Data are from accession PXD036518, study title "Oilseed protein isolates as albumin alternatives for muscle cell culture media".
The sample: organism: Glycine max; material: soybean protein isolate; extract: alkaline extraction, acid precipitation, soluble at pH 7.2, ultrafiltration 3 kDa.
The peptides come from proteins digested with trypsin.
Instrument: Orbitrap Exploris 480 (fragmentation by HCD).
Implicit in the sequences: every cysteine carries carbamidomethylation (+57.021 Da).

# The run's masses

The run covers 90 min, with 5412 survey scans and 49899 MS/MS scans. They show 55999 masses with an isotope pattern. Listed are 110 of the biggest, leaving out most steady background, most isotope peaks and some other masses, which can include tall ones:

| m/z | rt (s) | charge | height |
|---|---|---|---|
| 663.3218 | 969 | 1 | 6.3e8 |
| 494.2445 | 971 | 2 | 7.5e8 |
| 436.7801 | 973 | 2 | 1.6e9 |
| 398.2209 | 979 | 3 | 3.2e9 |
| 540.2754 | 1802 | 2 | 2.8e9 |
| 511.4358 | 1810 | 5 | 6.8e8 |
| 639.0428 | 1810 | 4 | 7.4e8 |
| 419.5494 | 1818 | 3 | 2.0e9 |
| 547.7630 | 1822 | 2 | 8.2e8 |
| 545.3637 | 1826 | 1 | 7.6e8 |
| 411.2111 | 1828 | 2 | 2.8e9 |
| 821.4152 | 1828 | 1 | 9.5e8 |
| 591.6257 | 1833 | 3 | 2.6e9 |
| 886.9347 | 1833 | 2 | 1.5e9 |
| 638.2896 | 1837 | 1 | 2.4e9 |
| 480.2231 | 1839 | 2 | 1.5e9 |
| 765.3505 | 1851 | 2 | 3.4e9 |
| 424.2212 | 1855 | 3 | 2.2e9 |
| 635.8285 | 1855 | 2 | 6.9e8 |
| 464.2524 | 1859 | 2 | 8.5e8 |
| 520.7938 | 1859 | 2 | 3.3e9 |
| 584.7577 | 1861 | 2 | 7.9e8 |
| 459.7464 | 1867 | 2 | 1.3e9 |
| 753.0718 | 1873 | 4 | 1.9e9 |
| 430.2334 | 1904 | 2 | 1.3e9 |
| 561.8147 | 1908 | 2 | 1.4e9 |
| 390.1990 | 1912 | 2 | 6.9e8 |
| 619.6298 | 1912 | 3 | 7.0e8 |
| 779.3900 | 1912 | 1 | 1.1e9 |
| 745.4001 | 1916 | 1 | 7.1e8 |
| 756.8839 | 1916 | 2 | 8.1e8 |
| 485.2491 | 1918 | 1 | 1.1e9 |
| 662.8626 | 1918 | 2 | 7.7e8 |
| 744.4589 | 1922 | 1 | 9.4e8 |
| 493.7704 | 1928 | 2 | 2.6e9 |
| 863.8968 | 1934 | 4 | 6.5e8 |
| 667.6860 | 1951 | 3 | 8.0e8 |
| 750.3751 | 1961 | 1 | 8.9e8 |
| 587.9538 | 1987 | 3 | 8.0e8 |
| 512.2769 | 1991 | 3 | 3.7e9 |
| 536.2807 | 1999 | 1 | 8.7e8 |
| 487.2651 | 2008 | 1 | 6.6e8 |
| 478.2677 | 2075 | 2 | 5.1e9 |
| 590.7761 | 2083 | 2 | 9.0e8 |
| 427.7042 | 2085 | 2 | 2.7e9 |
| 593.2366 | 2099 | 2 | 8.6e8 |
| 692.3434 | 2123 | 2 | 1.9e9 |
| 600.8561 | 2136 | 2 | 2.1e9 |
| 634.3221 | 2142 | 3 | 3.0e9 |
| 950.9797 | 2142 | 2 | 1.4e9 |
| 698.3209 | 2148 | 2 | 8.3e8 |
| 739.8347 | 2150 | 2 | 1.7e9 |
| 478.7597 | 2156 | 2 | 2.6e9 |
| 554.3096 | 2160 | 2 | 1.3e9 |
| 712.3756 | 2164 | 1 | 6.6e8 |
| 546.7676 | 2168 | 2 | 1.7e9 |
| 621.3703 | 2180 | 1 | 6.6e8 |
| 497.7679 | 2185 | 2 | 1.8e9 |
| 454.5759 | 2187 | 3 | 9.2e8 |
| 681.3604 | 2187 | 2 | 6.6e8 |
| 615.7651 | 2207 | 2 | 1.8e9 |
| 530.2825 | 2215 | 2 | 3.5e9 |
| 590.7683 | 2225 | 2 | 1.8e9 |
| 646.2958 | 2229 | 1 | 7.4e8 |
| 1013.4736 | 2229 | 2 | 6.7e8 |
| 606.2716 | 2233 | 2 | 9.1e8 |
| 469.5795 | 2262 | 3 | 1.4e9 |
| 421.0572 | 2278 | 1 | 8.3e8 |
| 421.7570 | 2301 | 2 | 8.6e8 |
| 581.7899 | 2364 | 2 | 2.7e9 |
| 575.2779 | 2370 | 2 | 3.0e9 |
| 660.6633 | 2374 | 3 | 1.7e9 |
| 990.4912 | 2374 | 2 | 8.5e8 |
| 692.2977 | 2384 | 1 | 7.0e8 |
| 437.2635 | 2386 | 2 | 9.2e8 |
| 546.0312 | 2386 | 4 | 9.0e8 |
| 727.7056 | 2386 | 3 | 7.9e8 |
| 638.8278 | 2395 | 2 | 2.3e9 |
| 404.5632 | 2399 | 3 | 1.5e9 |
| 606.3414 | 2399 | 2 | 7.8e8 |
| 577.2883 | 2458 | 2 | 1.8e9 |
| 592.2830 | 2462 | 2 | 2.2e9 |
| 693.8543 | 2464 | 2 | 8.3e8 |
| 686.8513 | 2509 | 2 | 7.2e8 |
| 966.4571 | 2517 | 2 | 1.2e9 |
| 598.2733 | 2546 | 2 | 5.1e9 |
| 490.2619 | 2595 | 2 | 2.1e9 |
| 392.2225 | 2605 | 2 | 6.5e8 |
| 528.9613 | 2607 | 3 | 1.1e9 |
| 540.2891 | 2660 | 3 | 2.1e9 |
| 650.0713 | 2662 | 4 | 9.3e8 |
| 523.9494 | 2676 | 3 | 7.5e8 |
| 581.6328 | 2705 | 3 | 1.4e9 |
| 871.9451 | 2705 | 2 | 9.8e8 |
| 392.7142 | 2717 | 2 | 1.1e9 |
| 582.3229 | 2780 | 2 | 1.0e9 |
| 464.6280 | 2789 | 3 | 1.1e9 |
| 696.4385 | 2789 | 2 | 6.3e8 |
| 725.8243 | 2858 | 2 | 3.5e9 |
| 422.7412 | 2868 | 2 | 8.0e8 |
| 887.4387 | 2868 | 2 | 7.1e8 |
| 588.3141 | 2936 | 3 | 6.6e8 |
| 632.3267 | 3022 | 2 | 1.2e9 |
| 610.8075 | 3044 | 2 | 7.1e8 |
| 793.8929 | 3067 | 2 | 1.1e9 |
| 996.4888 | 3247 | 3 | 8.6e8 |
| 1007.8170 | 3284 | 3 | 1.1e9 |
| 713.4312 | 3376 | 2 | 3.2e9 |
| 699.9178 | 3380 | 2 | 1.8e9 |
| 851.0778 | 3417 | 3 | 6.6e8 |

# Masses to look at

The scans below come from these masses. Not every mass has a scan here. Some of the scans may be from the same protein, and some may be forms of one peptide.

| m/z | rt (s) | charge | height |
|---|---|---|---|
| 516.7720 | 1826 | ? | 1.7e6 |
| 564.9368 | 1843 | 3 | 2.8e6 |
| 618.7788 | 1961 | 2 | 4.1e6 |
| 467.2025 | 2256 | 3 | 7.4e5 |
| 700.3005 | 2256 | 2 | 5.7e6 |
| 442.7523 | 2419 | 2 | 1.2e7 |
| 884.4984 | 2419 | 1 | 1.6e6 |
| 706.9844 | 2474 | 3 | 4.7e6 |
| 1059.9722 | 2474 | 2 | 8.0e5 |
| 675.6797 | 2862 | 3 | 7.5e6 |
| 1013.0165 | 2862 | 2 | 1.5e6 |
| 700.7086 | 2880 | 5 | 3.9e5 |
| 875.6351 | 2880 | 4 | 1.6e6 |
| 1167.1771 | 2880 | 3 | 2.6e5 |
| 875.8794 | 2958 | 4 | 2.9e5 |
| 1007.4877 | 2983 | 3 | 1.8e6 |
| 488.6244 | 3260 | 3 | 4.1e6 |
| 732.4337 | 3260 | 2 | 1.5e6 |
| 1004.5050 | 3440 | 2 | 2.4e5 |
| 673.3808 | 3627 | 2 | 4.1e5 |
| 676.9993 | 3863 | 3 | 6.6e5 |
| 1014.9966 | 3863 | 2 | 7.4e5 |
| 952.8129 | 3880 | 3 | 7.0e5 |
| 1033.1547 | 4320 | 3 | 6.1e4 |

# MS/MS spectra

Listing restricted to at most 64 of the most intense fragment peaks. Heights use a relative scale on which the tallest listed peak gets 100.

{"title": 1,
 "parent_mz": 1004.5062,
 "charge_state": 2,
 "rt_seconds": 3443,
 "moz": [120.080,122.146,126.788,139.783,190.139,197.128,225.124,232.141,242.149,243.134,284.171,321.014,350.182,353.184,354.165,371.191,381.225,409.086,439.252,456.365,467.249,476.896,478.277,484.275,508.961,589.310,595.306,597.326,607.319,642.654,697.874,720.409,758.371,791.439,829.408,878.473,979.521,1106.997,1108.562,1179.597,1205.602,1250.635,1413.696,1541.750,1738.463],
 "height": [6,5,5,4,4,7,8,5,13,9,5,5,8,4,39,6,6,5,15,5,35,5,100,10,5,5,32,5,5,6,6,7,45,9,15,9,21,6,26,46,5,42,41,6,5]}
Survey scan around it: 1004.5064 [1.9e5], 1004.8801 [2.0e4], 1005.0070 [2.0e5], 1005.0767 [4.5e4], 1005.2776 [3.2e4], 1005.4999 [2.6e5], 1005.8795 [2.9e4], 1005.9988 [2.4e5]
Suggested sequence: [-17.0265]-QLELQYAAETSALEPPHK
P(correct): 0.99
Alternative assignments: n/a
Peak assignments: 197.13 a2, 225.12 b2, 242.15 int LQ, 243.13 int LE, 284.17 y2, 353.18 int ELQ-18, 354.17 b3, 371.19 int ELQ, 381.23 y3, 439.25 a4, 467.25 b4, 478.28 y4, 484.28 int LELQ, 589.31 y5-18, 595.31 b5, 607.32 y5, 720.41 y6, 758.37 b6, 791.44 y7, 829.41 b7, 878.47 y8, 979.52 y9, 1108.56 y10, 1179.60 y11, 1250.64 y12, 1413.70 y13, 1541.75 y14

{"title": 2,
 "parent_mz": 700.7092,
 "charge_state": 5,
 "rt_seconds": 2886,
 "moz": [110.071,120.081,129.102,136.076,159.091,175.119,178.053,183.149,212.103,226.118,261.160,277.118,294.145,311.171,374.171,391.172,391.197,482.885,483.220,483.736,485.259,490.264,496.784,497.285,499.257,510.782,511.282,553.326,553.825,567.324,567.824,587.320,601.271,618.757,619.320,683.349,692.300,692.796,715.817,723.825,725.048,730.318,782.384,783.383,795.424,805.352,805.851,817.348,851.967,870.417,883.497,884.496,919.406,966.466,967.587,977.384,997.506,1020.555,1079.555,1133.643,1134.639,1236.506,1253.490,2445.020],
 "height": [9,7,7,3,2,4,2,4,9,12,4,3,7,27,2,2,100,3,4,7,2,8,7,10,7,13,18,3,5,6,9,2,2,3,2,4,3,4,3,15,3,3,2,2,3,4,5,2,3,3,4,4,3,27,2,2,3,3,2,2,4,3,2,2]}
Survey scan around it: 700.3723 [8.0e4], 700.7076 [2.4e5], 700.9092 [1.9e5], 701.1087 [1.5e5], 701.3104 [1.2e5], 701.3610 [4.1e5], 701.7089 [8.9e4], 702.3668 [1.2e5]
Suggested sequence: REEWESCFEKLDLDSEPINQCYNSEHGK
P(correct): 0.90
Alternative assignments: n/a
Peak assignments: 110.07 immonium H, 120.08 immonium F, 129.10 y1-18, 136.08 immonium Y, 159.09 immonium W, 482.89 y12^3, 483.22 y12^3 M+1, 601.27 b4, 618.76 y10^2, 723.83 y12^2, 730.32 b5, 805.35 b12^2, 805.85 b12^2 M+1, 817.35 b6, 919.41 b14^2, 977.38 b7, 1236.51 y10, 1253.49 b9

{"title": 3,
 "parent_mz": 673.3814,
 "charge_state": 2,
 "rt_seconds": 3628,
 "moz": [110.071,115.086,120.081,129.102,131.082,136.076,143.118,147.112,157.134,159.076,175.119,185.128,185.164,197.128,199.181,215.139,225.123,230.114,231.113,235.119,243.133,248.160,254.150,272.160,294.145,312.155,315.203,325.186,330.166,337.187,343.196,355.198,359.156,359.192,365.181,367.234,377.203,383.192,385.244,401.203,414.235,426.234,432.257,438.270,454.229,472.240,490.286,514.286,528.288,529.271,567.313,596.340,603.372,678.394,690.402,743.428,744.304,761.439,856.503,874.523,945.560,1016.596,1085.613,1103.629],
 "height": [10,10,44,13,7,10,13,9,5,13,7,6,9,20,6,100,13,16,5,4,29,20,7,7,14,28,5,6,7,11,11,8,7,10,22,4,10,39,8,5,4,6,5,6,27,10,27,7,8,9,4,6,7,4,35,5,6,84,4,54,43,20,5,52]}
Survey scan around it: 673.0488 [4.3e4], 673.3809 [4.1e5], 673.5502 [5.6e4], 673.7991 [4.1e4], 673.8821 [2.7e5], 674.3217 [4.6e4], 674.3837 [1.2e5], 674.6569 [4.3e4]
Suggested sequence: ELSAAIASILETK
P(correct): 0.99
Alternative assignments: n/a
Peak assignments: 129.10 y1-18, 131.08 int SA-28, 147.11 y1, 157.13 int AI-28, 159.08 int SA, 185.13 int AI, 215.14 a2, 225.12 b2-18, 230.11 int SAA, 243.13 b2, 248.16 y2, 254.15 int LSA-18, 272.16 int LSA, 312.16 b3-18, 330.17 b3, 343.20 int LSAA, 359.19 y3-18, 377.20 y3, 383.19 b4-18, 385.24 int IASI, 401.20 b4, 454.23 b5-18, 472.24 b5, 490.29 y4, 567.31 b6-18, 603.37 y5, 690.40 y6, 743.43 y7-18, 761.44 y7, 874.52 y8, 945.56 y9, 1016.60 y10, 1085.61 y11-18, 1103.63 y11

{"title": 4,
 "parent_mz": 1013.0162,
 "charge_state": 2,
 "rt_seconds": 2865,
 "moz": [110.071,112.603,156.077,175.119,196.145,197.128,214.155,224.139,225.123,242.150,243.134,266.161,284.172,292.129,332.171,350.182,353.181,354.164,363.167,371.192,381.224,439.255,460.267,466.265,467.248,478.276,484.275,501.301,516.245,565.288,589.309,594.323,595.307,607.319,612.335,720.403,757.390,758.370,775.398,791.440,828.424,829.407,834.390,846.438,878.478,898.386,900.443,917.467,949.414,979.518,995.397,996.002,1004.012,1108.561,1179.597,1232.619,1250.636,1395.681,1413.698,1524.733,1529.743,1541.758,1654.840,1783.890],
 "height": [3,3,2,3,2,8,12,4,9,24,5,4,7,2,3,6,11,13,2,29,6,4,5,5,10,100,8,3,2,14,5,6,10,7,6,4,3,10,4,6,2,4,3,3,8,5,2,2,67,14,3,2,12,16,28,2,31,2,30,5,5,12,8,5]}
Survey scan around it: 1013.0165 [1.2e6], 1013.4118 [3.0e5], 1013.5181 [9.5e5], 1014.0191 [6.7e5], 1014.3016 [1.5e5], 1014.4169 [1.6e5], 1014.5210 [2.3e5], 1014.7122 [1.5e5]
Compared with scan 1, this peptide measures about 17.02 Da heavier. Recurring here: scan 1's y7, y8, y9, y10, y11, y12, y13 and y14. Shifted by that mass: scan 1's b2 to 242.15, b3 to 371.19, b4 to 484.28, b5 to 612.34, b6 to 775.40.
Suggested sequence: QLELQYAAETSALEPPHK
P(correct): 0.99
Alternative assignments: n/a
Peak assignments: 110.07 immonium H, 214.16 a2, 224.14 b2-18, 225.12 b2-17, 242.15 b2, 243.13 int LE, 266.16 y2-18, 284.17 y2, 292.13 int QY, 332.17 int PPH, 353.18 b3-18, 354.16 b3-17, 363.17 int QYA, 371.19 b3, 381.22 y3, 460.27 y4-18, 466.27 b4-18, 467.25 b4-17, 478.28 y4, 484.28 b4, 589.31 y5-18, 594.32 b5-18, 595.31 b5-17, 607.32 y5, 612.34 b5, 720.40 y6, 757.39 b6-18, 758.37 b6-17, 775.40 b6, 791.44 y7, 828.42 b7-18, 829.41 b7-17, 846.44 b7, 878.48 y8, 900.44 b8-17, 917.47 b8, 979.52 y9, 1004.01 precursor-18^2, 1108.56 y10, 1179.60 y11, 1232.62 y12-18, 1250.64 y12, 1395.68 y13-18, 1413.70 y13, 1524.73 y14-17, 1529.74 b14-18, 1541.76 y14, 1654.84 y15, 1783.89 y16

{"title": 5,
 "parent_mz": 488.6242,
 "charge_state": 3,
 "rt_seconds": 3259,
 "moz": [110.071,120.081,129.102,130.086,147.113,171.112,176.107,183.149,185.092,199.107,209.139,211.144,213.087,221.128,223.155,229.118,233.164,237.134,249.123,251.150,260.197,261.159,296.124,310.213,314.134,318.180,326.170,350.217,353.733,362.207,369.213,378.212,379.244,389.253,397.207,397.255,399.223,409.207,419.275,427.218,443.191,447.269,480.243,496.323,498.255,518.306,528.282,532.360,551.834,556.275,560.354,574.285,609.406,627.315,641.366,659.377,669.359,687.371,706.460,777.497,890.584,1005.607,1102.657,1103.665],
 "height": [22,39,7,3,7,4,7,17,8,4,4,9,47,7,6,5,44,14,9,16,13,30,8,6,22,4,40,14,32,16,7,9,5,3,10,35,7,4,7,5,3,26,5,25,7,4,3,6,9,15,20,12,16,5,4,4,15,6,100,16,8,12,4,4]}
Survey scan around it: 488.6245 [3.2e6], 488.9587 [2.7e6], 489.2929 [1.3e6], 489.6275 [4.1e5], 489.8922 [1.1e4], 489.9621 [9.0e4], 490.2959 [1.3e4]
Suggested sequence: IFTPDLAPIVHLK
P(correct): 0.99
Alternative assignments: n/a
Peak assignments: 110.07 immonium H, 120.08 immonium F, 129.10 y1-18, 130.09 y1-17, 147.11 y1, 171.11 int TP-28, 183.15 int PI-28, 185.09 int PD-28, 199.11 int TP, 209.14 int VH-28, 211.14 int PI, 213.09 int PD, 221.13 int FT-28, 223.16 int HL-28, 229.12 int DL, 233.16 a2, 237.13 int VH, 249.12 int FT, 251.15 int HL, 260.20 y2, 261.16 b2, 296.12 int TPD-18, 310.21 int PIV, 314.13 int TPD, 326.17 int PDL, 350.22 int IVH, 353.73 y6^2, 362.21 b3, 379.24 y3-18, 389.25 y7^2, 397.21 int PDLA, 397.26 y3, 427.22 int TPDL, 447.27 int PIVH, 496.32 y4, 551.83 y10^2, 556.28 b5-18, 560.35 int PIVHL, 574.29 b5, 609.41 y5, 659.38 b12^2, 669.36 b6-18, 687.37 b6, 706.46 y6, 777.50 y7, 890.58 y8, 1005.61 y9, 1102.66 y10, 1103.67 y10 M+1

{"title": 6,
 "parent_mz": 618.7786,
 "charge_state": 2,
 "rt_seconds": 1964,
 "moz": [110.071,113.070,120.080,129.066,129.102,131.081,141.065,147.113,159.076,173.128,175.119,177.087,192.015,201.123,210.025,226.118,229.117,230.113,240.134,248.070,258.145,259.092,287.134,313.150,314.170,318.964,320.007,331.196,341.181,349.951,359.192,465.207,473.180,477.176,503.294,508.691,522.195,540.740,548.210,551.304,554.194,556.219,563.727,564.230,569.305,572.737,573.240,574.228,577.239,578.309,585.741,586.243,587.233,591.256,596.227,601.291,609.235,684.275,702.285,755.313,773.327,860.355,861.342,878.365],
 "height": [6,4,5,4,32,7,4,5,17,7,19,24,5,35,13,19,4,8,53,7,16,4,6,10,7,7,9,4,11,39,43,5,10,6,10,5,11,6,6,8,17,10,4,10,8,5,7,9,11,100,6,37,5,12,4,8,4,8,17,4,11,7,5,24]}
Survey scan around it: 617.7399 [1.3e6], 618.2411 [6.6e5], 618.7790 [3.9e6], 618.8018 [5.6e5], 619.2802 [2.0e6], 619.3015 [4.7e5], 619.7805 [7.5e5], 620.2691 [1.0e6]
Suggested sequence: GTVTPQSCTQAS
P(correct): 0.75
Alternative assignments: n/a
Peak assignments: 131.08 a2, 141.07 b2-18, 159.08 b2, 177.09 y2, 240.13 b3-18, 258.15 b3, 287.13 y3-18, 313.15 int PQS, 331.20 a4, 341.18 b4-18, 359.19 b4, 473.18 int PQSC, 477.18 int QSCT, 548.21 y5-18, 574.23 int PQSCT, 702.29 int PQSCTQ, 860.36 y8-18, 861.34 y8-17, 878.37 y8

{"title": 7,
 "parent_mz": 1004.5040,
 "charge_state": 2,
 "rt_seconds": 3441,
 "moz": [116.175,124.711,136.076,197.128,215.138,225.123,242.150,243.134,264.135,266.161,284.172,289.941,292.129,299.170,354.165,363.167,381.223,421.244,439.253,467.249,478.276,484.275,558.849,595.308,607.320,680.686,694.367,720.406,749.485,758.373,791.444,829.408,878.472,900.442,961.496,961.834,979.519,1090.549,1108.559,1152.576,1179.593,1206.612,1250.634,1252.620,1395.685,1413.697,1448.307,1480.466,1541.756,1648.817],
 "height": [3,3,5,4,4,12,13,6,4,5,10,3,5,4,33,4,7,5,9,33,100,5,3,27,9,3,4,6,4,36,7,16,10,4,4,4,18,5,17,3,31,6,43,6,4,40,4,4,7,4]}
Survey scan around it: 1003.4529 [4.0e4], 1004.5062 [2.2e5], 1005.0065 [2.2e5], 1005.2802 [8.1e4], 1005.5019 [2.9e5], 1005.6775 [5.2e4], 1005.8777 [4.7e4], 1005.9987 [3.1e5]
The same precursor as scan 1 and at about the same time. Recurring here: that scan's y7, y8, y9, y10, y11, y12, y13 and y14.
Suggested sequence: [-17.0265]-QLELQYAAETSALEPPHK
P(correct): 0.99
Alternative assignments: n/a
Peak assignments: 136.08 immonium Y, 197.13 a2, 215.14 int LE-28, 225.12 b2, 242.15 int LQ, 243.13 int LE, 264.14 int QY-28, 266.16 y2-18, 284.17 y2, 292.13 int QY, 354.17 b3, 363.17 int QYA, 381.22 y3, 439.25 a4, 467.25 b4, 478.28 y4, 484.28 int LELQ, 595.31 b5, 607.32 y5, 720.41 y6, 758.37 b6, 791.44 y7, 829.41 b7, 878.47 y8, 900.44 b8, 979.52 y9, 1090.55 y10-18, 1108.56 y10, 1179.59 y11, 1250.63 y12, 1395.69 y13-18, 1413.70 y13, 1541.76 y14

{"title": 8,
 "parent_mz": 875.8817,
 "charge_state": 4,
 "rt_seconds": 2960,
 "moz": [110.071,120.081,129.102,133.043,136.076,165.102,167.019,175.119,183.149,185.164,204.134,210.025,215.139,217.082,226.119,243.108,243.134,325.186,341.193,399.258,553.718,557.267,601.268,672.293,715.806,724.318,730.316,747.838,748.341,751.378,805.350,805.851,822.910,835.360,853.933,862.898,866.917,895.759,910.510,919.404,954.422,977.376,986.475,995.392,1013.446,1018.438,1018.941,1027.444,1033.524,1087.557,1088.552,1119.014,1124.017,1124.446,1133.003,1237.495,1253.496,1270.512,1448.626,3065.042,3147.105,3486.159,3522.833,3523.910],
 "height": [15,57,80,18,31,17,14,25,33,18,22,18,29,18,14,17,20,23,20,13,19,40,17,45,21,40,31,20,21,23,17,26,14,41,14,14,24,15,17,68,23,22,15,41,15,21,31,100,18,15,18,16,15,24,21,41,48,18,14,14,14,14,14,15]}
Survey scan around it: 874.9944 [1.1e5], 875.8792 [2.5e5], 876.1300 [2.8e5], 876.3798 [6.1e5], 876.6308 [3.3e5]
Compared with scan 2, this peptide measures about 0.99 Da heavier. Recurring here: scan 2's b4, b5, b7, b9, b12^2 and b14^2. Moved by the same mass, divided by the ion's charge: scan 2's y10 to 1237.50, y12^2 to 724.32.
Suggested sequence: REEWESCFEKLDLDSEPINQCYN[+0.9840]SEHGK
P(correct): 0.99
Alternative assignments: n/a
Peak assignments: 110.07 immonium H, 120.08 immonium F, 129.10 y1-18, 133.04 immonium C(cam), 136.08 immonium Y, 204.13 y2, 217.08 int ES, 243.11 int NQ, 325.19 int PIN, 341.19 y3, 553.72 b8-18^2, 557.27 y5, 601.27 b4, 672.29 y6, 715.81 y12-17^2, 724.32 y12^2, 730.32 b5, 747.84 b11^2, 748.34 b11^2 M+1, 805.35 b12^2, 805.85 b12^2 M+1, 835.36 y7, 919.40 b14^2, 977.38 b7, 995.39 y8, 1018.44 b16-18^2, 1018.94 b16-18^2 M+1, 1027.44 b16^2, 1124.45 b8, 1237.50 y10, 1253.50 b9

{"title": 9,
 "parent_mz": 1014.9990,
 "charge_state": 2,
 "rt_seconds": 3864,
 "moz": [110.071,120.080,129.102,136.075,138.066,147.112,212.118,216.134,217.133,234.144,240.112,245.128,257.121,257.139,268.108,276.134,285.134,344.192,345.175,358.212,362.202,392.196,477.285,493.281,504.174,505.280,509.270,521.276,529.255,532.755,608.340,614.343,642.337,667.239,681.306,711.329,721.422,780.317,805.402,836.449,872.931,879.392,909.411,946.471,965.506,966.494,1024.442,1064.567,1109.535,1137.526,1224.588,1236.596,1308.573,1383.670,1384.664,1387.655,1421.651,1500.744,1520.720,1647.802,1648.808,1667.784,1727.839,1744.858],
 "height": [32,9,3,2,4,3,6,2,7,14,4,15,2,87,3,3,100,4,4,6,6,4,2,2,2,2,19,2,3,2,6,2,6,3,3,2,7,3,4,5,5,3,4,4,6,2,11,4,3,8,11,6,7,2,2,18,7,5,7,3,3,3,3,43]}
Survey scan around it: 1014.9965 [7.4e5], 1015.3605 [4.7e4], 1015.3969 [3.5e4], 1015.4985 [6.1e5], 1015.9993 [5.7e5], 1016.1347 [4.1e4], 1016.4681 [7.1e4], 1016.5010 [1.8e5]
Suggested sequence: HFPFIYCVEDLVFQSK
P(correct): 0.99
Alternative assignments: n/a
Peak assignments: 110.07 immonium H, 120.08 immonium F, 129.10 y1-18, 136.08 immonium Y, 147.11 y1, 216.13 y2-18, 217.13 int FP-28, 234.14 y2, 245.13 int FP, 257.14 a2, 276.13 int FQ, 285.13 b2, 344.19 y3-18, 345.18 y3-17, 358.21 int PFI, 362.20 y3, 392.20 int FPF, 504.17 int CVED, 505.28 int FPFI, 509.27 y4, 521.28 int PFIY, 529.26 b4, 532.76 b8^2, 608.34 y5, 614.34 a5, 642.34 b5, 681.31 int PFIYC, 711.33 b11^2, 721.42 y6, 805.40 b6, 836.45 y7, 872.93 y14^2, 946.47 y15^2, 1064.57 y9, 1224.59 y10, 1308.57 b10, 1387.66 y11, 1421.65 b11, 1500.74 y12, 1520.72 b12, 1647.80 y13, 1648.81 y13 M+1, 1667.78 b13, 1727.84 y14-17, 1744.86 y14

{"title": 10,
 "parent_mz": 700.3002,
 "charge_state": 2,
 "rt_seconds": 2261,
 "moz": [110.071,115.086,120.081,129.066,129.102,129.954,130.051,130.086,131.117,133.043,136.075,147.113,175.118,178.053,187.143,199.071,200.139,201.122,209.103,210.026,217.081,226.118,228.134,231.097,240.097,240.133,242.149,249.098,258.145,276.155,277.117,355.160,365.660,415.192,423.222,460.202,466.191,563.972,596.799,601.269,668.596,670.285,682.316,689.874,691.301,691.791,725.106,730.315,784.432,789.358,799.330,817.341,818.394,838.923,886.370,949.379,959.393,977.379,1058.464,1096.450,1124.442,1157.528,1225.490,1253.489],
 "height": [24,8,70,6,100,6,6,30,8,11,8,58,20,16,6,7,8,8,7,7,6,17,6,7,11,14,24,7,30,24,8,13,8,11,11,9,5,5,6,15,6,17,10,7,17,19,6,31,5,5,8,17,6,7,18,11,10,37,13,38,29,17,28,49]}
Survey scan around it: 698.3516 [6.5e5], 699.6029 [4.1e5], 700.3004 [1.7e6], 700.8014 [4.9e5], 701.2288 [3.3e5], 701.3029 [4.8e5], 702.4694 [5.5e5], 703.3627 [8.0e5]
Against scan 2, this peptide measures about 2099.92 Da lighter. The peaks in common include that scan's b4, b5, b6, b7 and b9.
Suggested sequence: REEWESCFEK
P(correct): 0.99
Alternative assignments: n/a
Peak assignments: 120.08 immonium F, 129.10 y1-18, 130.09 y1-17, 133.04 immonium C(cam), 147.11 y1, 199.07 int ES-18, 217.08 int ES, 258.15 y2-18, 276.16 y2, 277.12 int FE, 365.66 b5^2, 415.19 b3, 423.22 y3, 601.27 b4, 670.29 y5, 691.30 precursor-18^2, 691.79 precursor-17^2, 730.32 b5, 799.33 y6, 817.34 b6, 949.38 a7, 977.38 b7, 1096.45 y8-18, 1124.44 b8, 1225.49 y9-18, 1253.49 b9

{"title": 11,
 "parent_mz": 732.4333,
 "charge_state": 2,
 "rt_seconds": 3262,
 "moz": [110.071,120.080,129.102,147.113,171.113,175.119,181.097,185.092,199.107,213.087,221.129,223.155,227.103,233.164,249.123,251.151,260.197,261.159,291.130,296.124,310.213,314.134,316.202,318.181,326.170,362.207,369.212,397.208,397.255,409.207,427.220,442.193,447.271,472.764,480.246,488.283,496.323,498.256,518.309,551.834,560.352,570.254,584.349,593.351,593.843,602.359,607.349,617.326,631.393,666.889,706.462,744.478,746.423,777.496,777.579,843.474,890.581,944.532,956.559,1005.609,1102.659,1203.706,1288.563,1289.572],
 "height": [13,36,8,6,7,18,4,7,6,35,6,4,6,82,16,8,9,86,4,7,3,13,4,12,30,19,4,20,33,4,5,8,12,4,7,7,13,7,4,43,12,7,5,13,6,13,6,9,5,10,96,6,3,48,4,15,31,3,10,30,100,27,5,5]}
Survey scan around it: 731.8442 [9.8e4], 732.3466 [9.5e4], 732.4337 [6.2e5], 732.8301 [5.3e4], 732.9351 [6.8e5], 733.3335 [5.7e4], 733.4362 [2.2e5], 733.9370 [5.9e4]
The same neutral mass as scan 5, at another charge and at about the same time. The peaks in common include scan 5's y3, y4, y6, y7, y8, y9, y10 and y10^2.
Suggested sequence: IFTPDLAPIVHLK
P(correct): 0.99
Alternative assignments: n/a
Peak assignments: 110.07 immonium H, 120.08 immonium F, 129.10 y1-18, 147.11 y1, 171.11 int TP-28, 181.10 int TP-18, 185.09 int PD-28, 199.11 int TP, 213.09 int PD, 221.13 int FT-28, 223.16 int HL-28, 233.16 a2, 249.12 int FT, 251.15 int HL, 260.20 y2, 261.16 b2, 296.12 int TPD-18, 310.21 int PIV, 314.13 int TPD, 326.17 int PDL, 362.21 b3, 397.21 int PDLA, 397.26 y3, 427.22 int TPDL, 447.27 int PIVH, 496.32 y4, 551.83 y10^2, 560.35 int PIVHL, 593.35 y11-18^2, 602.36 y11^2, 666.89 y12-18^2, 706.46 y6, 777.50 y7, 890.58 y8, 1005.61 y9, 1102.66 y10, 1203.71 y11

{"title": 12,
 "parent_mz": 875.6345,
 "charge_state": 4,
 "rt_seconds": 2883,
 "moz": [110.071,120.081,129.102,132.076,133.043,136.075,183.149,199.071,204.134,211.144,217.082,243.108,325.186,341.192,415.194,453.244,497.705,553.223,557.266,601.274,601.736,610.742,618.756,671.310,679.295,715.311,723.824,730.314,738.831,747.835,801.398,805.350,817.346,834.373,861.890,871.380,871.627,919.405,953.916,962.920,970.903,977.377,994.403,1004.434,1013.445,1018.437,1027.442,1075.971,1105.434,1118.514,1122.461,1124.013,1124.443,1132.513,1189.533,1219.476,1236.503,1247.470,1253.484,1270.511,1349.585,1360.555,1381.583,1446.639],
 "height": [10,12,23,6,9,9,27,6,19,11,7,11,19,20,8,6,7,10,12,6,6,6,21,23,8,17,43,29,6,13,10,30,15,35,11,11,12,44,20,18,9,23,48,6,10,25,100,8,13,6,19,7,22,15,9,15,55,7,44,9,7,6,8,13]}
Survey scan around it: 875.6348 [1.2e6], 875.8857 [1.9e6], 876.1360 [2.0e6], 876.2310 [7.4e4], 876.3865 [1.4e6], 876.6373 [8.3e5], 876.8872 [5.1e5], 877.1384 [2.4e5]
Same neutral mass as scan 2, at another charge and at about the same time. Shared peaks include that scan's b6, b7, b9, b12^2, b14^2, y10, y10^2 and y12^2.
Suggested sequence: REEWESCFEKLDLDSEPINQCYNSEHGK
P(correct): 0.99
Alternative assignments: n/a
Peak assignments: 110.07 immonium H, 120.08 immonium F, 129.10 y1-18, 133.04 immonium C(cam), 136.08 immonium Y, 183.15 int PI-28, 199.07 int ES-18, 204.13 y2, 211.14 int PI, 217.08 int ES, 243.11 int NQ, 325.19 int PIN, 341.19 y3, 415.19 b3, 453.24 int PINQ, 497.71 y8^2, 553.22 y9-17^2, 557.27 y5, 601.27 b4, 618.76 y10^2, 671.31 y6, 715.31 y12-17^2, 723.82 y12^2, 730.31 b5, 738.83 b11-18^2, 747.84 b11^2, 805.35 b12^2, 817.35 b6, 834.37 y7, 861.89 b13^2, 871.38 precursor-17^4, 871.63 precursor-17^4 M+1, 919.41 b14^2, 953.92 b15-18^2, 962.92 b15^2, 977.38 b7, 994.40 y8, 1018.44 b16-18^2, 1027.44 b16^2, 1075.97 b17^2, 1105.43 y9-17, 1122.46 y9, 1124.01 y19^2, 1124.44 b8, 1132.51 b18^2, 1189.53 b19^2, 1219.48 y10-17, 1236.50 y10, 1253.48 b9, 1349.59 y11, 1381.58 b10, 1446.64 y12

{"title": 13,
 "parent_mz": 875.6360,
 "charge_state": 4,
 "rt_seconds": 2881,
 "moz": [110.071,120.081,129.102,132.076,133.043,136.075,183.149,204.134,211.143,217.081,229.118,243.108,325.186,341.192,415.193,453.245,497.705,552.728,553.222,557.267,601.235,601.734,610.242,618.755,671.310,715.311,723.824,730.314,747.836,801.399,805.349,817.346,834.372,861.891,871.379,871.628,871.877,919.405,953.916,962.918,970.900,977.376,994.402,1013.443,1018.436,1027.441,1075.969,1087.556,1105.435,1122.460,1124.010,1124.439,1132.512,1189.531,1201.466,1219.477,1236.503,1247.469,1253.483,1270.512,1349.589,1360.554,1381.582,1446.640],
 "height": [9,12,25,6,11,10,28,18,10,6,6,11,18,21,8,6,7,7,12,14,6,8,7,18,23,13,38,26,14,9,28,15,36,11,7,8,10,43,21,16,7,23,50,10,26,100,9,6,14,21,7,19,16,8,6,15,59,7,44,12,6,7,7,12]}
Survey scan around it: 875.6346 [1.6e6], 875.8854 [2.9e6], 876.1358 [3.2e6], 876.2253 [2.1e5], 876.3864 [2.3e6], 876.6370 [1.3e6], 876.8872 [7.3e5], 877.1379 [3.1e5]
Same neutral mass as scan 2, in a different charge state and at about the same time. The peaks in common include that scan's b6, b7, b9, b12^2, b14^2, y10, y10^2 and y12^2.
Suggested sequence: REEWESCFEKLDLDSEPINQCYNSEHGK
P(correct): 0.99
Alternative assignments: n/a
Peak assignments: 110.07 immonium H, 120.08 immonium F, 129.10 y1-18, 133.04 immonium C(cam), 136.08 immonium Y, 183.15 int PI-28, 204.13 y2, 211.14 int PI, 217.08 int ES, 229.12 int LD, 243.11 int NQ, 325.19 int PIN, 341.19 y3, 415.19 b3, 453.25 int PINQ, 497.71 y8^2, 552.73 y9-18^2, 553.22 y9-17^2, 557.27 y5, 610.24 y10-17^2, 618.76 y10^2, 671.31 y6, 715.31 y12-17^2, 723.82 y12^2, 730.31 b5, 747.84 b11^2, 805.35 b12^2, 817.35 b6, 834.37 y7, 861.89 b13^2, 871.38 precursor-17^4, 871.63 precursor-17^4 M+1, 871.88 precursor-17^4 M+2, 919.41 b14^2, 953.92 b15-18^2, 962.92 b15^2, 977.38 b7, 994.40 y8, 1018.44 b16-18^2, 1027.44 b16^2, 1075.97 b17^2, 1105.44 y9-17, 1122.46 y9, 1124.01 y19^2, 1124.44 b8, 1132.51 b18^2, 1189.53 b19^2, 1219.48 y10-17, 1236.50 y10, 1253.48 b9, 1349.59 y11, 1381.58 b10, 1446.64 y12

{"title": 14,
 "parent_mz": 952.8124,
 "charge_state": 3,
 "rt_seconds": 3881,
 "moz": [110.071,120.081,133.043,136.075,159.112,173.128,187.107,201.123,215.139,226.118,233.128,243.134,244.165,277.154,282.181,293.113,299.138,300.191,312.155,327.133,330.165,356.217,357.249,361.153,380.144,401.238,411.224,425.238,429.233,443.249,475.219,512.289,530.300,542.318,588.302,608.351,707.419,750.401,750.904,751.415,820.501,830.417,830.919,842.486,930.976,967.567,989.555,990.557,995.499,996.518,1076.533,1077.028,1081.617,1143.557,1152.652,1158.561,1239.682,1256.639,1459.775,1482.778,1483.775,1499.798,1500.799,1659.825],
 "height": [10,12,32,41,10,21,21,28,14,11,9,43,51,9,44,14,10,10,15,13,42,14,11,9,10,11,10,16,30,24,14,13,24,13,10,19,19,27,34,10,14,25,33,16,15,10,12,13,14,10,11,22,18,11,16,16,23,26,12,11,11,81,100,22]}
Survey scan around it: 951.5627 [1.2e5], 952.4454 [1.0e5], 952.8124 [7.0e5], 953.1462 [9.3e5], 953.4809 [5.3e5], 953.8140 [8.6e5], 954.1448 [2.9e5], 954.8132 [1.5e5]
Suggested sequence: VSLELYYESLCPYSANFIVNHLPK
P(correct): 0.99
Alternative assignments: n/a
Peak assignments: 110.07 immonium H, 120.08 immonium F, 133.04 immonium C(cam), 136.08 immonium Y, 159.11 a2, 173.13 int SL-28, 187.11 b2, 201.12 int SL, 215.14 int LE-28, 243.13 int LE, 244.17 y2, 277.15 int LY, 282.18 b3-18, 293.11 int YE, 299.14 int YY-28, 300.19 b3, 312.16 int SLE-18, 327.13 int YY, 330.17 int SLE, 356.22 int LEL, 357.25 y3, 361.15 int SLC, 380.14 int YES, 401.24 a4, 411.22 b4-18, 429.23 b4, 443.25 int SLEL, 542.32 b5, 608.35 y5, 707.42 y6, 750.40 y13^2, 750.90 y13^2 M+1, 820.50 y7, 830.42 y14^2, 830.92 y14^2 M+1, 967.57 y8, 1076.53 y18^2, 1077.03 y18^2 M+1, 1081.62 y9, 1152.65 y10, 1239.68 y11, 1482.78 y13-17, 1483.78 y13-17 M+1, 1499.80 y13, 1500.80 y13 M+1, 1659.83 y14

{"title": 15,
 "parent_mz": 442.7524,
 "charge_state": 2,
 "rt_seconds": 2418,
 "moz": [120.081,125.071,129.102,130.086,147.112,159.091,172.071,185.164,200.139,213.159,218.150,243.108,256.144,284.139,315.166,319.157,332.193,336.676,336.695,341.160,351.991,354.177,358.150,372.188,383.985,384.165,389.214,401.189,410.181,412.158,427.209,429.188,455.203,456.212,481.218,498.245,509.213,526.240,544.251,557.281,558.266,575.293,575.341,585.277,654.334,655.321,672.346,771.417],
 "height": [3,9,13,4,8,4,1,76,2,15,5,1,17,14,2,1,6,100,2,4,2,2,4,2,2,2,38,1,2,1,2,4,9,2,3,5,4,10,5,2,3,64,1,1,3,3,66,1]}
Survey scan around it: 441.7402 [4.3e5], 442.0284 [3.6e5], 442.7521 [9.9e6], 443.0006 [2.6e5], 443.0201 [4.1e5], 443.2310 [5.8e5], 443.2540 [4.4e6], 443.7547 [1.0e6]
Suggested sequence: LVPWGNAK
P(correct): 0.99
Alternative assignments: n/a
Peak assignments: 129.10 y1-18, 130.09 y1-17, 147.11 y1, 159.09 immonium W, 172.07 int GN, 185.16 a2, 200.14 y2-18, 213.16 b2, 218.15 y2, 243.11 int GNA, 256.14 int PW-28, 284.14 int PW, 315.17 y3-17, 332.19 y3, 336.68 y6^2, 341.16 int PWG, 358.15 int WGN, 372.19 y4-17, 389.21 y4, 429.19 int WGNA, 455.20 int PWGN, 526.24 int PWGNA, 558.27 y5-17, 575.29 y5, 655.32 y6-17, 672.35 y6, 771.42 y7

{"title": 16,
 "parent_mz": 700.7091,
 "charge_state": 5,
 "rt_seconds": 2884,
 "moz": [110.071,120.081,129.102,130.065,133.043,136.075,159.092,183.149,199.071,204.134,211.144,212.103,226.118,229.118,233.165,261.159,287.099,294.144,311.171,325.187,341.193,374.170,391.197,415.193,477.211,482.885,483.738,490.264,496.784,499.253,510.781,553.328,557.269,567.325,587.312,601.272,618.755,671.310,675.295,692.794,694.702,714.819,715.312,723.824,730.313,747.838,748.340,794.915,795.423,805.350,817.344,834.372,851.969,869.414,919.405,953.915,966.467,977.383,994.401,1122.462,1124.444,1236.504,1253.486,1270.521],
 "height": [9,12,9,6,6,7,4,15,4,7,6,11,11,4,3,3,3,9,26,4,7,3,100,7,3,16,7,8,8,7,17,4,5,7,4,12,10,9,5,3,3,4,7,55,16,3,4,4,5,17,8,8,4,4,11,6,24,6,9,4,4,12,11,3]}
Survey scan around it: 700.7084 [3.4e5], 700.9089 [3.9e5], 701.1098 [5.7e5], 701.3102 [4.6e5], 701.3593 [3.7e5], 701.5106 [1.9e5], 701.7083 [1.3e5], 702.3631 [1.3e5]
Same neutral mass as scan 12, at another charge and at about the same time. Recurring here: scan 12's y5, y6, y7, y8, y9, y10, y10^2 and y12^2.
Suggested sequence: REEWESCFEKLDLDSEPINQCYNSEHGK
P(correct): 0.99
Alternative assignments: n/a
Peak assignments: 110.07 immonium H, 120.08 immonium F, 129.10 y1-18, 133.04 immonium C(cam), 136.08 immonium Y, 159.09 immonium W, 183.15 int PI-28, 204.13 y2, 211.14 int PI, 229.12 int LD, 325.19 int PIN, 341.19 y3, 415.19 b3, 482.89 y12^3, 557.27 y5, 601.27 b4, 618.76 y10^2, 671.31 y6, 675.30 y11^2, 714.82 y12-18^2, 715.31 y12-17^2, 723.82 y12^2, 730.31 b5, 747.84 b11^2, 748.34 b11^2 M+1, 805.35 b12^2, 817.34 b6, 834.37 y7, 919.41 b14^2, 953.92 b15-18^2, 977.38 b7, 994.40 y8, 1122.46 y9, 1124.44 b8, 1236.50 y10, 1253.49 b9

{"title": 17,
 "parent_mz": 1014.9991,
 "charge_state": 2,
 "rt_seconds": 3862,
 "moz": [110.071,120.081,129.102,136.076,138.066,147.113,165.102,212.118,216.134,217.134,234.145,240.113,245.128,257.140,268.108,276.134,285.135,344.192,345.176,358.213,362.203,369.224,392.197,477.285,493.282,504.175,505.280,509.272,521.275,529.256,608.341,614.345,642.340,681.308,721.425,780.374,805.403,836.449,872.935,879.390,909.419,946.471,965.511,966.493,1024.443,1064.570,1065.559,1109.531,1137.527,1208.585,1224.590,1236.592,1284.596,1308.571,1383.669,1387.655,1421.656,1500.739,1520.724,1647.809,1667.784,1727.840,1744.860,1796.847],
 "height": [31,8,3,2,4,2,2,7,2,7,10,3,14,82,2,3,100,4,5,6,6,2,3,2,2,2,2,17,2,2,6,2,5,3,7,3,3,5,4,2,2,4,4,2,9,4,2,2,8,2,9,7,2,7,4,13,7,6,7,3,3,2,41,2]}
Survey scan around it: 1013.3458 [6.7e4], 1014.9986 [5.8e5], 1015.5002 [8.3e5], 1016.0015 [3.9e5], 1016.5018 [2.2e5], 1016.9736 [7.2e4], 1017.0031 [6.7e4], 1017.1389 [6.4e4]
The same precursor as scan 9 and at about the same time. Shared peaks include scan 9's y9, y10, y11, y12, y13, y14, y14^2 and y15^2.
Suggested sequence: HFPFIYCVEDLVFQSK
P(correct): 0.99
Alternative assignments: n/a
Peak assignments: 110.07 immonium H, 120.08 immonium F, 129.10 y1-18, 136.08 immonium Y, 147.11 y1, 216.13 y2-18, 217.13 int FP-28, 234.15 y2, 245.13 int FP, 257.14 a2, 276.13 int FQ, 285.14 b2, 344.19 y3-18, 345.18 y3-17, 358.21 int PFI, 362.20 y3, 392.20 int FPF, 504.18 int CVED, 505.28 int FPFI, 509.27 y4, 521.28 int PFIY, 529.26 b4, 608.34 y5, 614.35 a5, 642.34 b5, 681.31 int PFIYC, 721.43 y6, 780.37 int PFIYCV, 805.40 b6, 836.45 y7, 872.94 y14^2, 946.47 y15^2, 1064.57 y9, 1224.59 y10, 1308.57 b10, 1387.66 y11, 1421.66 b11, 1500.74 y12, 1520.72 b12, 1647.81 y13, 1667.78 b13, 1727.84 y14-17, 1744.86 y14

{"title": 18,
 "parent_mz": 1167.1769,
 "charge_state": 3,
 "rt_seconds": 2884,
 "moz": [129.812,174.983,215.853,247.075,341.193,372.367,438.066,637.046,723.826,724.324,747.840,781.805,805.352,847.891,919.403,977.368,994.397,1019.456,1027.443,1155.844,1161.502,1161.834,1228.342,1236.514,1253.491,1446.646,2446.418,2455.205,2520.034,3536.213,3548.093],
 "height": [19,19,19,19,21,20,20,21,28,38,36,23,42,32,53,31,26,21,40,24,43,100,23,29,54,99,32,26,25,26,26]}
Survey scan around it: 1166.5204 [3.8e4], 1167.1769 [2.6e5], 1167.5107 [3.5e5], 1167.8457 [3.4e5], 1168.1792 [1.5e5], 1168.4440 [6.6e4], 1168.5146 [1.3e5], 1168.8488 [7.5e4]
The same neutral mass as scan 12, in a different charge state and at about the same time. The peaks in common include that scan's b12^2, b14^2, b16^2, y3, y8, y10, y12 and y12^2.
Suggested sequence: REEWESCFEKLDLDSEPINQCYNSEHGK
P(correct): 0.90
Alternative assignments: n/a
Peak assignments: 341.19 y3, 723.83 y12^2, 724.32 y12^2 M+1, 747.84 b11^2, 805.35 b12^2, 919.40 b14^2, 977.37 b7, 994.40 y8, 1027.44 b16^2, 1161.50 precursor-17^3, 1161.83 precursor-17^3 M+1, 1236.51 y10, 1253.49 b9, 1446.65 y12

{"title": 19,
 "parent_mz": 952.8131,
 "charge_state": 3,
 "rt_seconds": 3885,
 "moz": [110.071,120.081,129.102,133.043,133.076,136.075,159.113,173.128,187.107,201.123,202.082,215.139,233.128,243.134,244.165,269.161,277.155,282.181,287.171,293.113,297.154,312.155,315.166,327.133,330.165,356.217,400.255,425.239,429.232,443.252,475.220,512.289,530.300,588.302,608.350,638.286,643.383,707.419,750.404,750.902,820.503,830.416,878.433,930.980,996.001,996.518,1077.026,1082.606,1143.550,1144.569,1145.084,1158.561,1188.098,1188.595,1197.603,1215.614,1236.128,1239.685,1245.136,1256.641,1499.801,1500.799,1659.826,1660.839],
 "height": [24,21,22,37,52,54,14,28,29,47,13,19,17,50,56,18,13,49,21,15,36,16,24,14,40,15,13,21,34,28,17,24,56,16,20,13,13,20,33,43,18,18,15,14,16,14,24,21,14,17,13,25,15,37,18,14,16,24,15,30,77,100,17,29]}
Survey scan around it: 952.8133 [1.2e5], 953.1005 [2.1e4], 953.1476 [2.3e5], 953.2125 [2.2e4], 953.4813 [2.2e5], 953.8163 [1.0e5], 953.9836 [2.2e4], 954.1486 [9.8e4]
The same precursor as scan 14 and at about the same time. Recurring here: that scan's y5, y6, y7, y11, y13, y13^2, y14 and y14^2.
Suggested sequence: VSLELYYESLCPYSANFIVNHLPK
P(correct): 0.90
Alternative assignments: n/a
Peak assignments: 110.07 immonium H, 120.08 immonium F, 129.10 y1-18, 133.04 immonium C(cam), 136.08 immonium Y, 159.11 a2, 187.11 b2, 244.17 y2, 282.18 b3-18, 312.16 int SLE-18, 330.17 int SLE, 356.22 int LEL, 429.23 b4, 443.25 int SLEL, 608.35 y5, 707.42 y6, 750.40 y13^2, 750.90 y13^2 M+1, 820.50 y7, 830.42 y14^2, 1197.60 b10, 1239.69 y11, 1499.80 y13, 1500.80 y13 M+1, 1659.83 y14, 1660.84 y14 M+1

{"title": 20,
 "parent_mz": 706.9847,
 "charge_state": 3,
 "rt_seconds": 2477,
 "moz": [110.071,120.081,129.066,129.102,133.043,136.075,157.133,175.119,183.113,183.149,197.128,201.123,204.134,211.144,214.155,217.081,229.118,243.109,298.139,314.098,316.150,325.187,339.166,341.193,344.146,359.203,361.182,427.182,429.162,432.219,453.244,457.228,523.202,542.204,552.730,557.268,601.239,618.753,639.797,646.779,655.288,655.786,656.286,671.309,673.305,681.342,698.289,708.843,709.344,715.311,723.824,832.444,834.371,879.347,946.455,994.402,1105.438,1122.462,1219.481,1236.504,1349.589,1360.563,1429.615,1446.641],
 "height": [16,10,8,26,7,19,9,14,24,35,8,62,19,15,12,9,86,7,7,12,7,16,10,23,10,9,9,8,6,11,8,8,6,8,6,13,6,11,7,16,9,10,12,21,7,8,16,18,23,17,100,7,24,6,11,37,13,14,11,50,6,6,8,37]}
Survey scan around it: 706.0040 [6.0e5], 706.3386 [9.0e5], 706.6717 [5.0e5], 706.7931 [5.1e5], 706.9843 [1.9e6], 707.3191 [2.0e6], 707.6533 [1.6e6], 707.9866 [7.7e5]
Against scan 18, this peptide measures about 1380.58 Da lighter. The peaks in common include scan 18's y3, y8, y10, y12 and y12^2.
Suggested sequence: LDLDSEPINQCYNSEHGK
P(correct): 0.99
Alternative assignments: n/a
Peak assignments: 110.07 immonium H, 129.10 y1-18, 133.04 immonium C(cam), 136.08 immonium Y, 183.15 int PI-28, 201.12 a2, 204.13 y2, 211.14 int PI, 217.08 int SE, 229.12 b2, 243.11 int NQ, 298.14 int LDS-18, 316.15 int LDS, 325.19 int PIN, 341.19 y3, 344.15 int DLD, 429.16 int DSEP, 453.24 int PINQ, 457.23 b4, 552.73 y9-18^2, 557.27 y5, 618.75 y10^2, 655.29 b6-18, 671.31 y6, 673.31 b6, 715.31 y12-17^2, 723.82 y12^2, 834.37 y7, 994.40 y8, 1105.44 y9-17, 1122.46 y9, 1219.48 y10-17, 1236.50 y10, 1349.59 y11, 1429.62 y12-17, 1446.64 y12

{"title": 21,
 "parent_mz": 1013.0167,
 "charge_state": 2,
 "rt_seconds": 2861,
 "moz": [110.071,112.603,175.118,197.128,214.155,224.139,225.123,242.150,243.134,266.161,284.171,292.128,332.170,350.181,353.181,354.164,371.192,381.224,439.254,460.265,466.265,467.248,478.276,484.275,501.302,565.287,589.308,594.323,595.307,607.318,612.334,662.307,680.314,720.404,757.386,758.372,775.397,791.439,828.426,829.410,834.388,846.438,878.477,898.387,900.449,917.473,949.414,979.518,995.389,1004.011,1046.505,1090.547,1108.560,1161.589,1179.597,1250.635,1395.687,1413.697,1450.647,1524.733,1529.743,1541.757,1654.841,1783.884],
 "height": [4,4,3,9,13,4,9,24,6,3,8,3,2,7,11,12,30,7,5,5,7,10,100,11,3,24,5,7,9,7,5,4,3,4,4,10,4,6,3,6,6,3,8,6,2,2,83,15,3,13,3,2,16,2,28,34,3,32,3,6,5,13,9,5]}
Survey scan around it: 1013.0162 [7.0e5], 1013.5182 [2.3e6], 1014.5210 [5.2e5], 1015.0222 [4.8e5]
Same precursor as scan 4 and at about the same time. The peaks in common include that scan's y9, y10, y11, y12, y13, y14, y15 and y16.
Suggested sequence: QLELQYAAETSALEPPHK
P(correct): 0.99
Alternative assignments: n/a
Peak assignments: 110.07 immonium H, 214.16 a2, 224.14 b2-18, 225.12 b2-17, 242.15 b2, 243.13 int LE, 266.16 y2-18, 284.17 y2, 292.13 int QY, 332.17 int PPH, 353.18 b3-18, 354.16 b3-17, 371.19 b3, 381.22 y3, 460.27 y4-18, 466.27 b4-18, 467.25 b4-17, 478.28 y4, 484.28 b4, 589.31 y5-18, 594.32 b5-18, 595.31 b5-17, 607.32 y5, 612.33 b5, 720.40 y6, 757.39 b6-18, 758.37 b6-17, 775.40 b6, 791.44 y7, 828.43 b7-18, 829.41 b7-17, 846.44 b7, 878.48 y8, 900.45 b8-17, 917.47 b8, 979.52 y9, 1004.01 precursor-18^2, 1046.51 b9, 1090.55 y10-18, 1108.56 y10, 1161.59 y11-18, 1179.60 y11, 1250.64 y12, 1395.69 y13-18, 1413.70 y13, 1524.73 y14-17, 1529.74 b14-18, 1541.76 y14, 1654.84 y15, 1783.88 y16

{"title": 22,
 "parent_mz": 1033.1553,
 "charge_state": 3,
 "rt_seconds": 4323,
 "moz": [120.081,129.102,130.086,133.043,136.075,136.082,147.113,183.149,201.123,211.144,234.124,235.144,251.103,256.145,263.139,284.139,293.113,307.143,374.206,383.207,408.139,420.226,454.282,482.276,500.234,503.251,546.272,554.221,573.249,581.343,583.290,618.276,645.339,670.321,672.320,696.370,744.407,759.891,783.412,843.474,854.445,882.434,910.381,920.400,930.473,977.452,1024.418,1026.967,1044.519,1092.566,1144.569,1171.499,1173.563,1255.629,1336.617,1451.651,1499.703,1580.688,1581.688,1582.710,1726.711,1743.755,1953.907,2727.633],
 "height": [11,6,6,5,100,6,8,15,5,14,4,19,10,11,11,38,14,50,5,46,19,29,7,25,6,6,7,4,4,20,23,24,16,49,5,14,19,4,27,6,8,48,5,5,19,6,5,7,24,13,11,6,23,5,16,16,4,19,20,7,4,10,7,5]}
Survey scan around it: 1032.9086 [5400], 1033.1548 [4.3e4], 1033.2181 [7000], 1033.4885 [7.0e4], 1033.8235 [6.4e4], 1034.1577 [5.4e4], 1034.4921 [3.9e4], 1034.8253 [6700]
Suggested sequence: YVPWVVVDGEPLYEDYENFLSYLCK
P(correct): 0.99
Alternative assignments: n/a
Peak assignments: 120.08 immonium F, 129.10 y1-18, 130.09 y1-17, 133.04 immonium C(cam), 136.08 immonium Y, 147.11 y1, 183.15 int PL-28, 201.12 int LS, 211.14 int PL, 235.14 a2, 251.10 int SY, 256.15 int PW-28, 263.14 b2, 284.14 int PW, 293.11 int YE, 307.14 y2, 374.21 int PLY, 383.21 int VPW, 408.14 int YED, 420.23 y3, 482.28 int VPWV, 503.25 int EPLY, 546.27 b4, 554.22 int YENF, 581.34 int PWVVV, 583.29 y4, 618.28 int PLYED, 645.34 b5, 670.32 y5, 696.37 int PWVVVD, 744.41 b6, 783.41 y6, 843.47 b7, 920.40 y14-17^2, 930.47 y7, 977.45 y15^2, 1044.52 y8, 1144.57 b10, 1173.56 y9, 1336.62 y10, 1451.65 y11, 1580.69 y12, 1581.69 y12 M+1, 1743.76 y13, 1953.91 y15

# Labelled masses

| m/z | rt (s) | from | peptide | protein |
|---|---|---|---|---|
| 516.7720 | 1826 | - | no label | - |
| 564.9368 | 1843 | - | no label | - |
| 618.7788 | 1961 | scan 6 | GTVTPQSCTQAS (uncertain) | Gamma-interferon-inducible lysosomal thiol reductase (I1LLR5), if the peptide is right |
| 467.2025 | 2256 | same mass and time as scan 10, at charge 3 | REEWESCFEK | Gamma-interferon-inducible lysosomal thiol reductase (I1LLR5) |
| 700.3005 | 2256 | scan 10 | REEWESCFEK | Gamma-interferon-inducible lysosomal thiol reductase (I1LLR5) |
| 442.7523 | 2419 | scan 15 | LVPWGNAK | Gamma-interferon-inducible lysosomal thiol reductase (I1LLR5) |
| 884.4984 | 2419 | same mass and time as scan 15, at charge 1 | LVPWGNAK | Gamma-interferon-inducible lysosomal thiol reductase (I1LLR5) |
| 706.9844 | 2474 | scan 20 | LDLDSEPINQCYNSEHGK | Gamma-interferon-inducible lysosomal thiol reductase (I1LLR5) |
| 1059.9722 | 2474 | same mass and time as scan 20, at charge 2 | LDLDSEPINQCYNSEHGK | Gamma-interferon-inducible lysosomal thiol reductase (I1LLR5) |
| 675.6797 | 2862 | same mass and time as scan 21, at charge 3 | QLELQYAAETSALEPPHK | Gamma-interferon-inducible lysosomal thiol reductase (I1LLR5) |
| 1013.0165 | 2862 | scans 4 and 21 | QLELQYAAETSALEPPHK | Gamma-interferon-inducible lysosomal thiol reductase (I1LLR5) |
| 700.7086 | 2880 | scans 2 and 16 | REEWESCFEKLDLDSEPINQCYNSEHGK | Gamma-interferon-inducible lysosomal thiol reductase (I1LLR5) |
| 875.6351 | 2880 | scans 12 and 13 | REEWESCFEKLDLDSEPINQCYNSEHGK | Gamma-interferon-inducible lysosomal thiol reductase (I1LLR5) |
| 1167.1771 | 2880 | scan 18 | REEWESCFEKLDLDSEPINQCYNSEHGK | Gamma-interferon-inducible lysosomal thiol reductase (I1LLR5) |
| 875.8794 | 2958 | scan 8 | REEWESCFEKLDLDSEPINQCYN[+0.9840]SEHGK | Gamma-interferon-inducible lysosomal thiol reductase (I1LLR5) |
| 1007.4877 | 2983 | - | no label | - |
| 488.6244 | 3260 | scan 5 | IFTPDLAPIVHLK | Gamma-interferon-inducible lysosomal thiol reductase (I1LLR5) |
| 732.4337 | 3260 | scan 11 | IFTPDLAPIVHLK | Gamma-interferon-inducible lysosomal thiol reductase (I1LLR5) |
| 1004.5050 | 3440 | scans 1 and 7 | [-17.0265]-QLELQYAAETSALEPPHK | Gamma-interferon-inducible lysosomal thiol reductase (I1LLR5) |
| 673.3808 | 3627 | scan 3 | ELSAAIASILETK | Uncharacterized protein (C6SVD0) |
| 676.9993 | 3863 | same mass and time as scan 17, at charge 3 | HFPFIYCVEDLVFQSK | Gamma-interferon-inducible lysosomal thiol reductase (I1LLR5) |
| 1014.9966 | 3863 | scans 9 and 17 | HFPFIYCVEDLVFQSK | Gamma-interferon-inducible lysosomal thiol reductase (I1LLR5) |
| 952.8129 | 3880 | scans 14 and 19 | VSLELYYESLCPYSANFIVNHLPK | Gamma-interferon-inducible lysosomal thiol reductase (I1LLR5) |
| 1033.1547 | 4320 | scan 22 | YVPWVVVDGEPLYEDYENFLSYLCK | Gamma-interferon-inducible lysosomal thiol reductase (I1LLR5) |

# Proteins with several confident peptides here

- Scans 1, 2, 4, 5, 7, 8, 9, 10, 11, 12, 13, 14, 15, 16, 17, 18, 19, 20, 21 and 22: 9 peptides of Gamma-interferon-inducible lysosomal thiol reductase (LOC100805754, I1LLR5). These scans cover residues 25-69 and 104-190 of its 241 residues. Scan 6 may belong here too.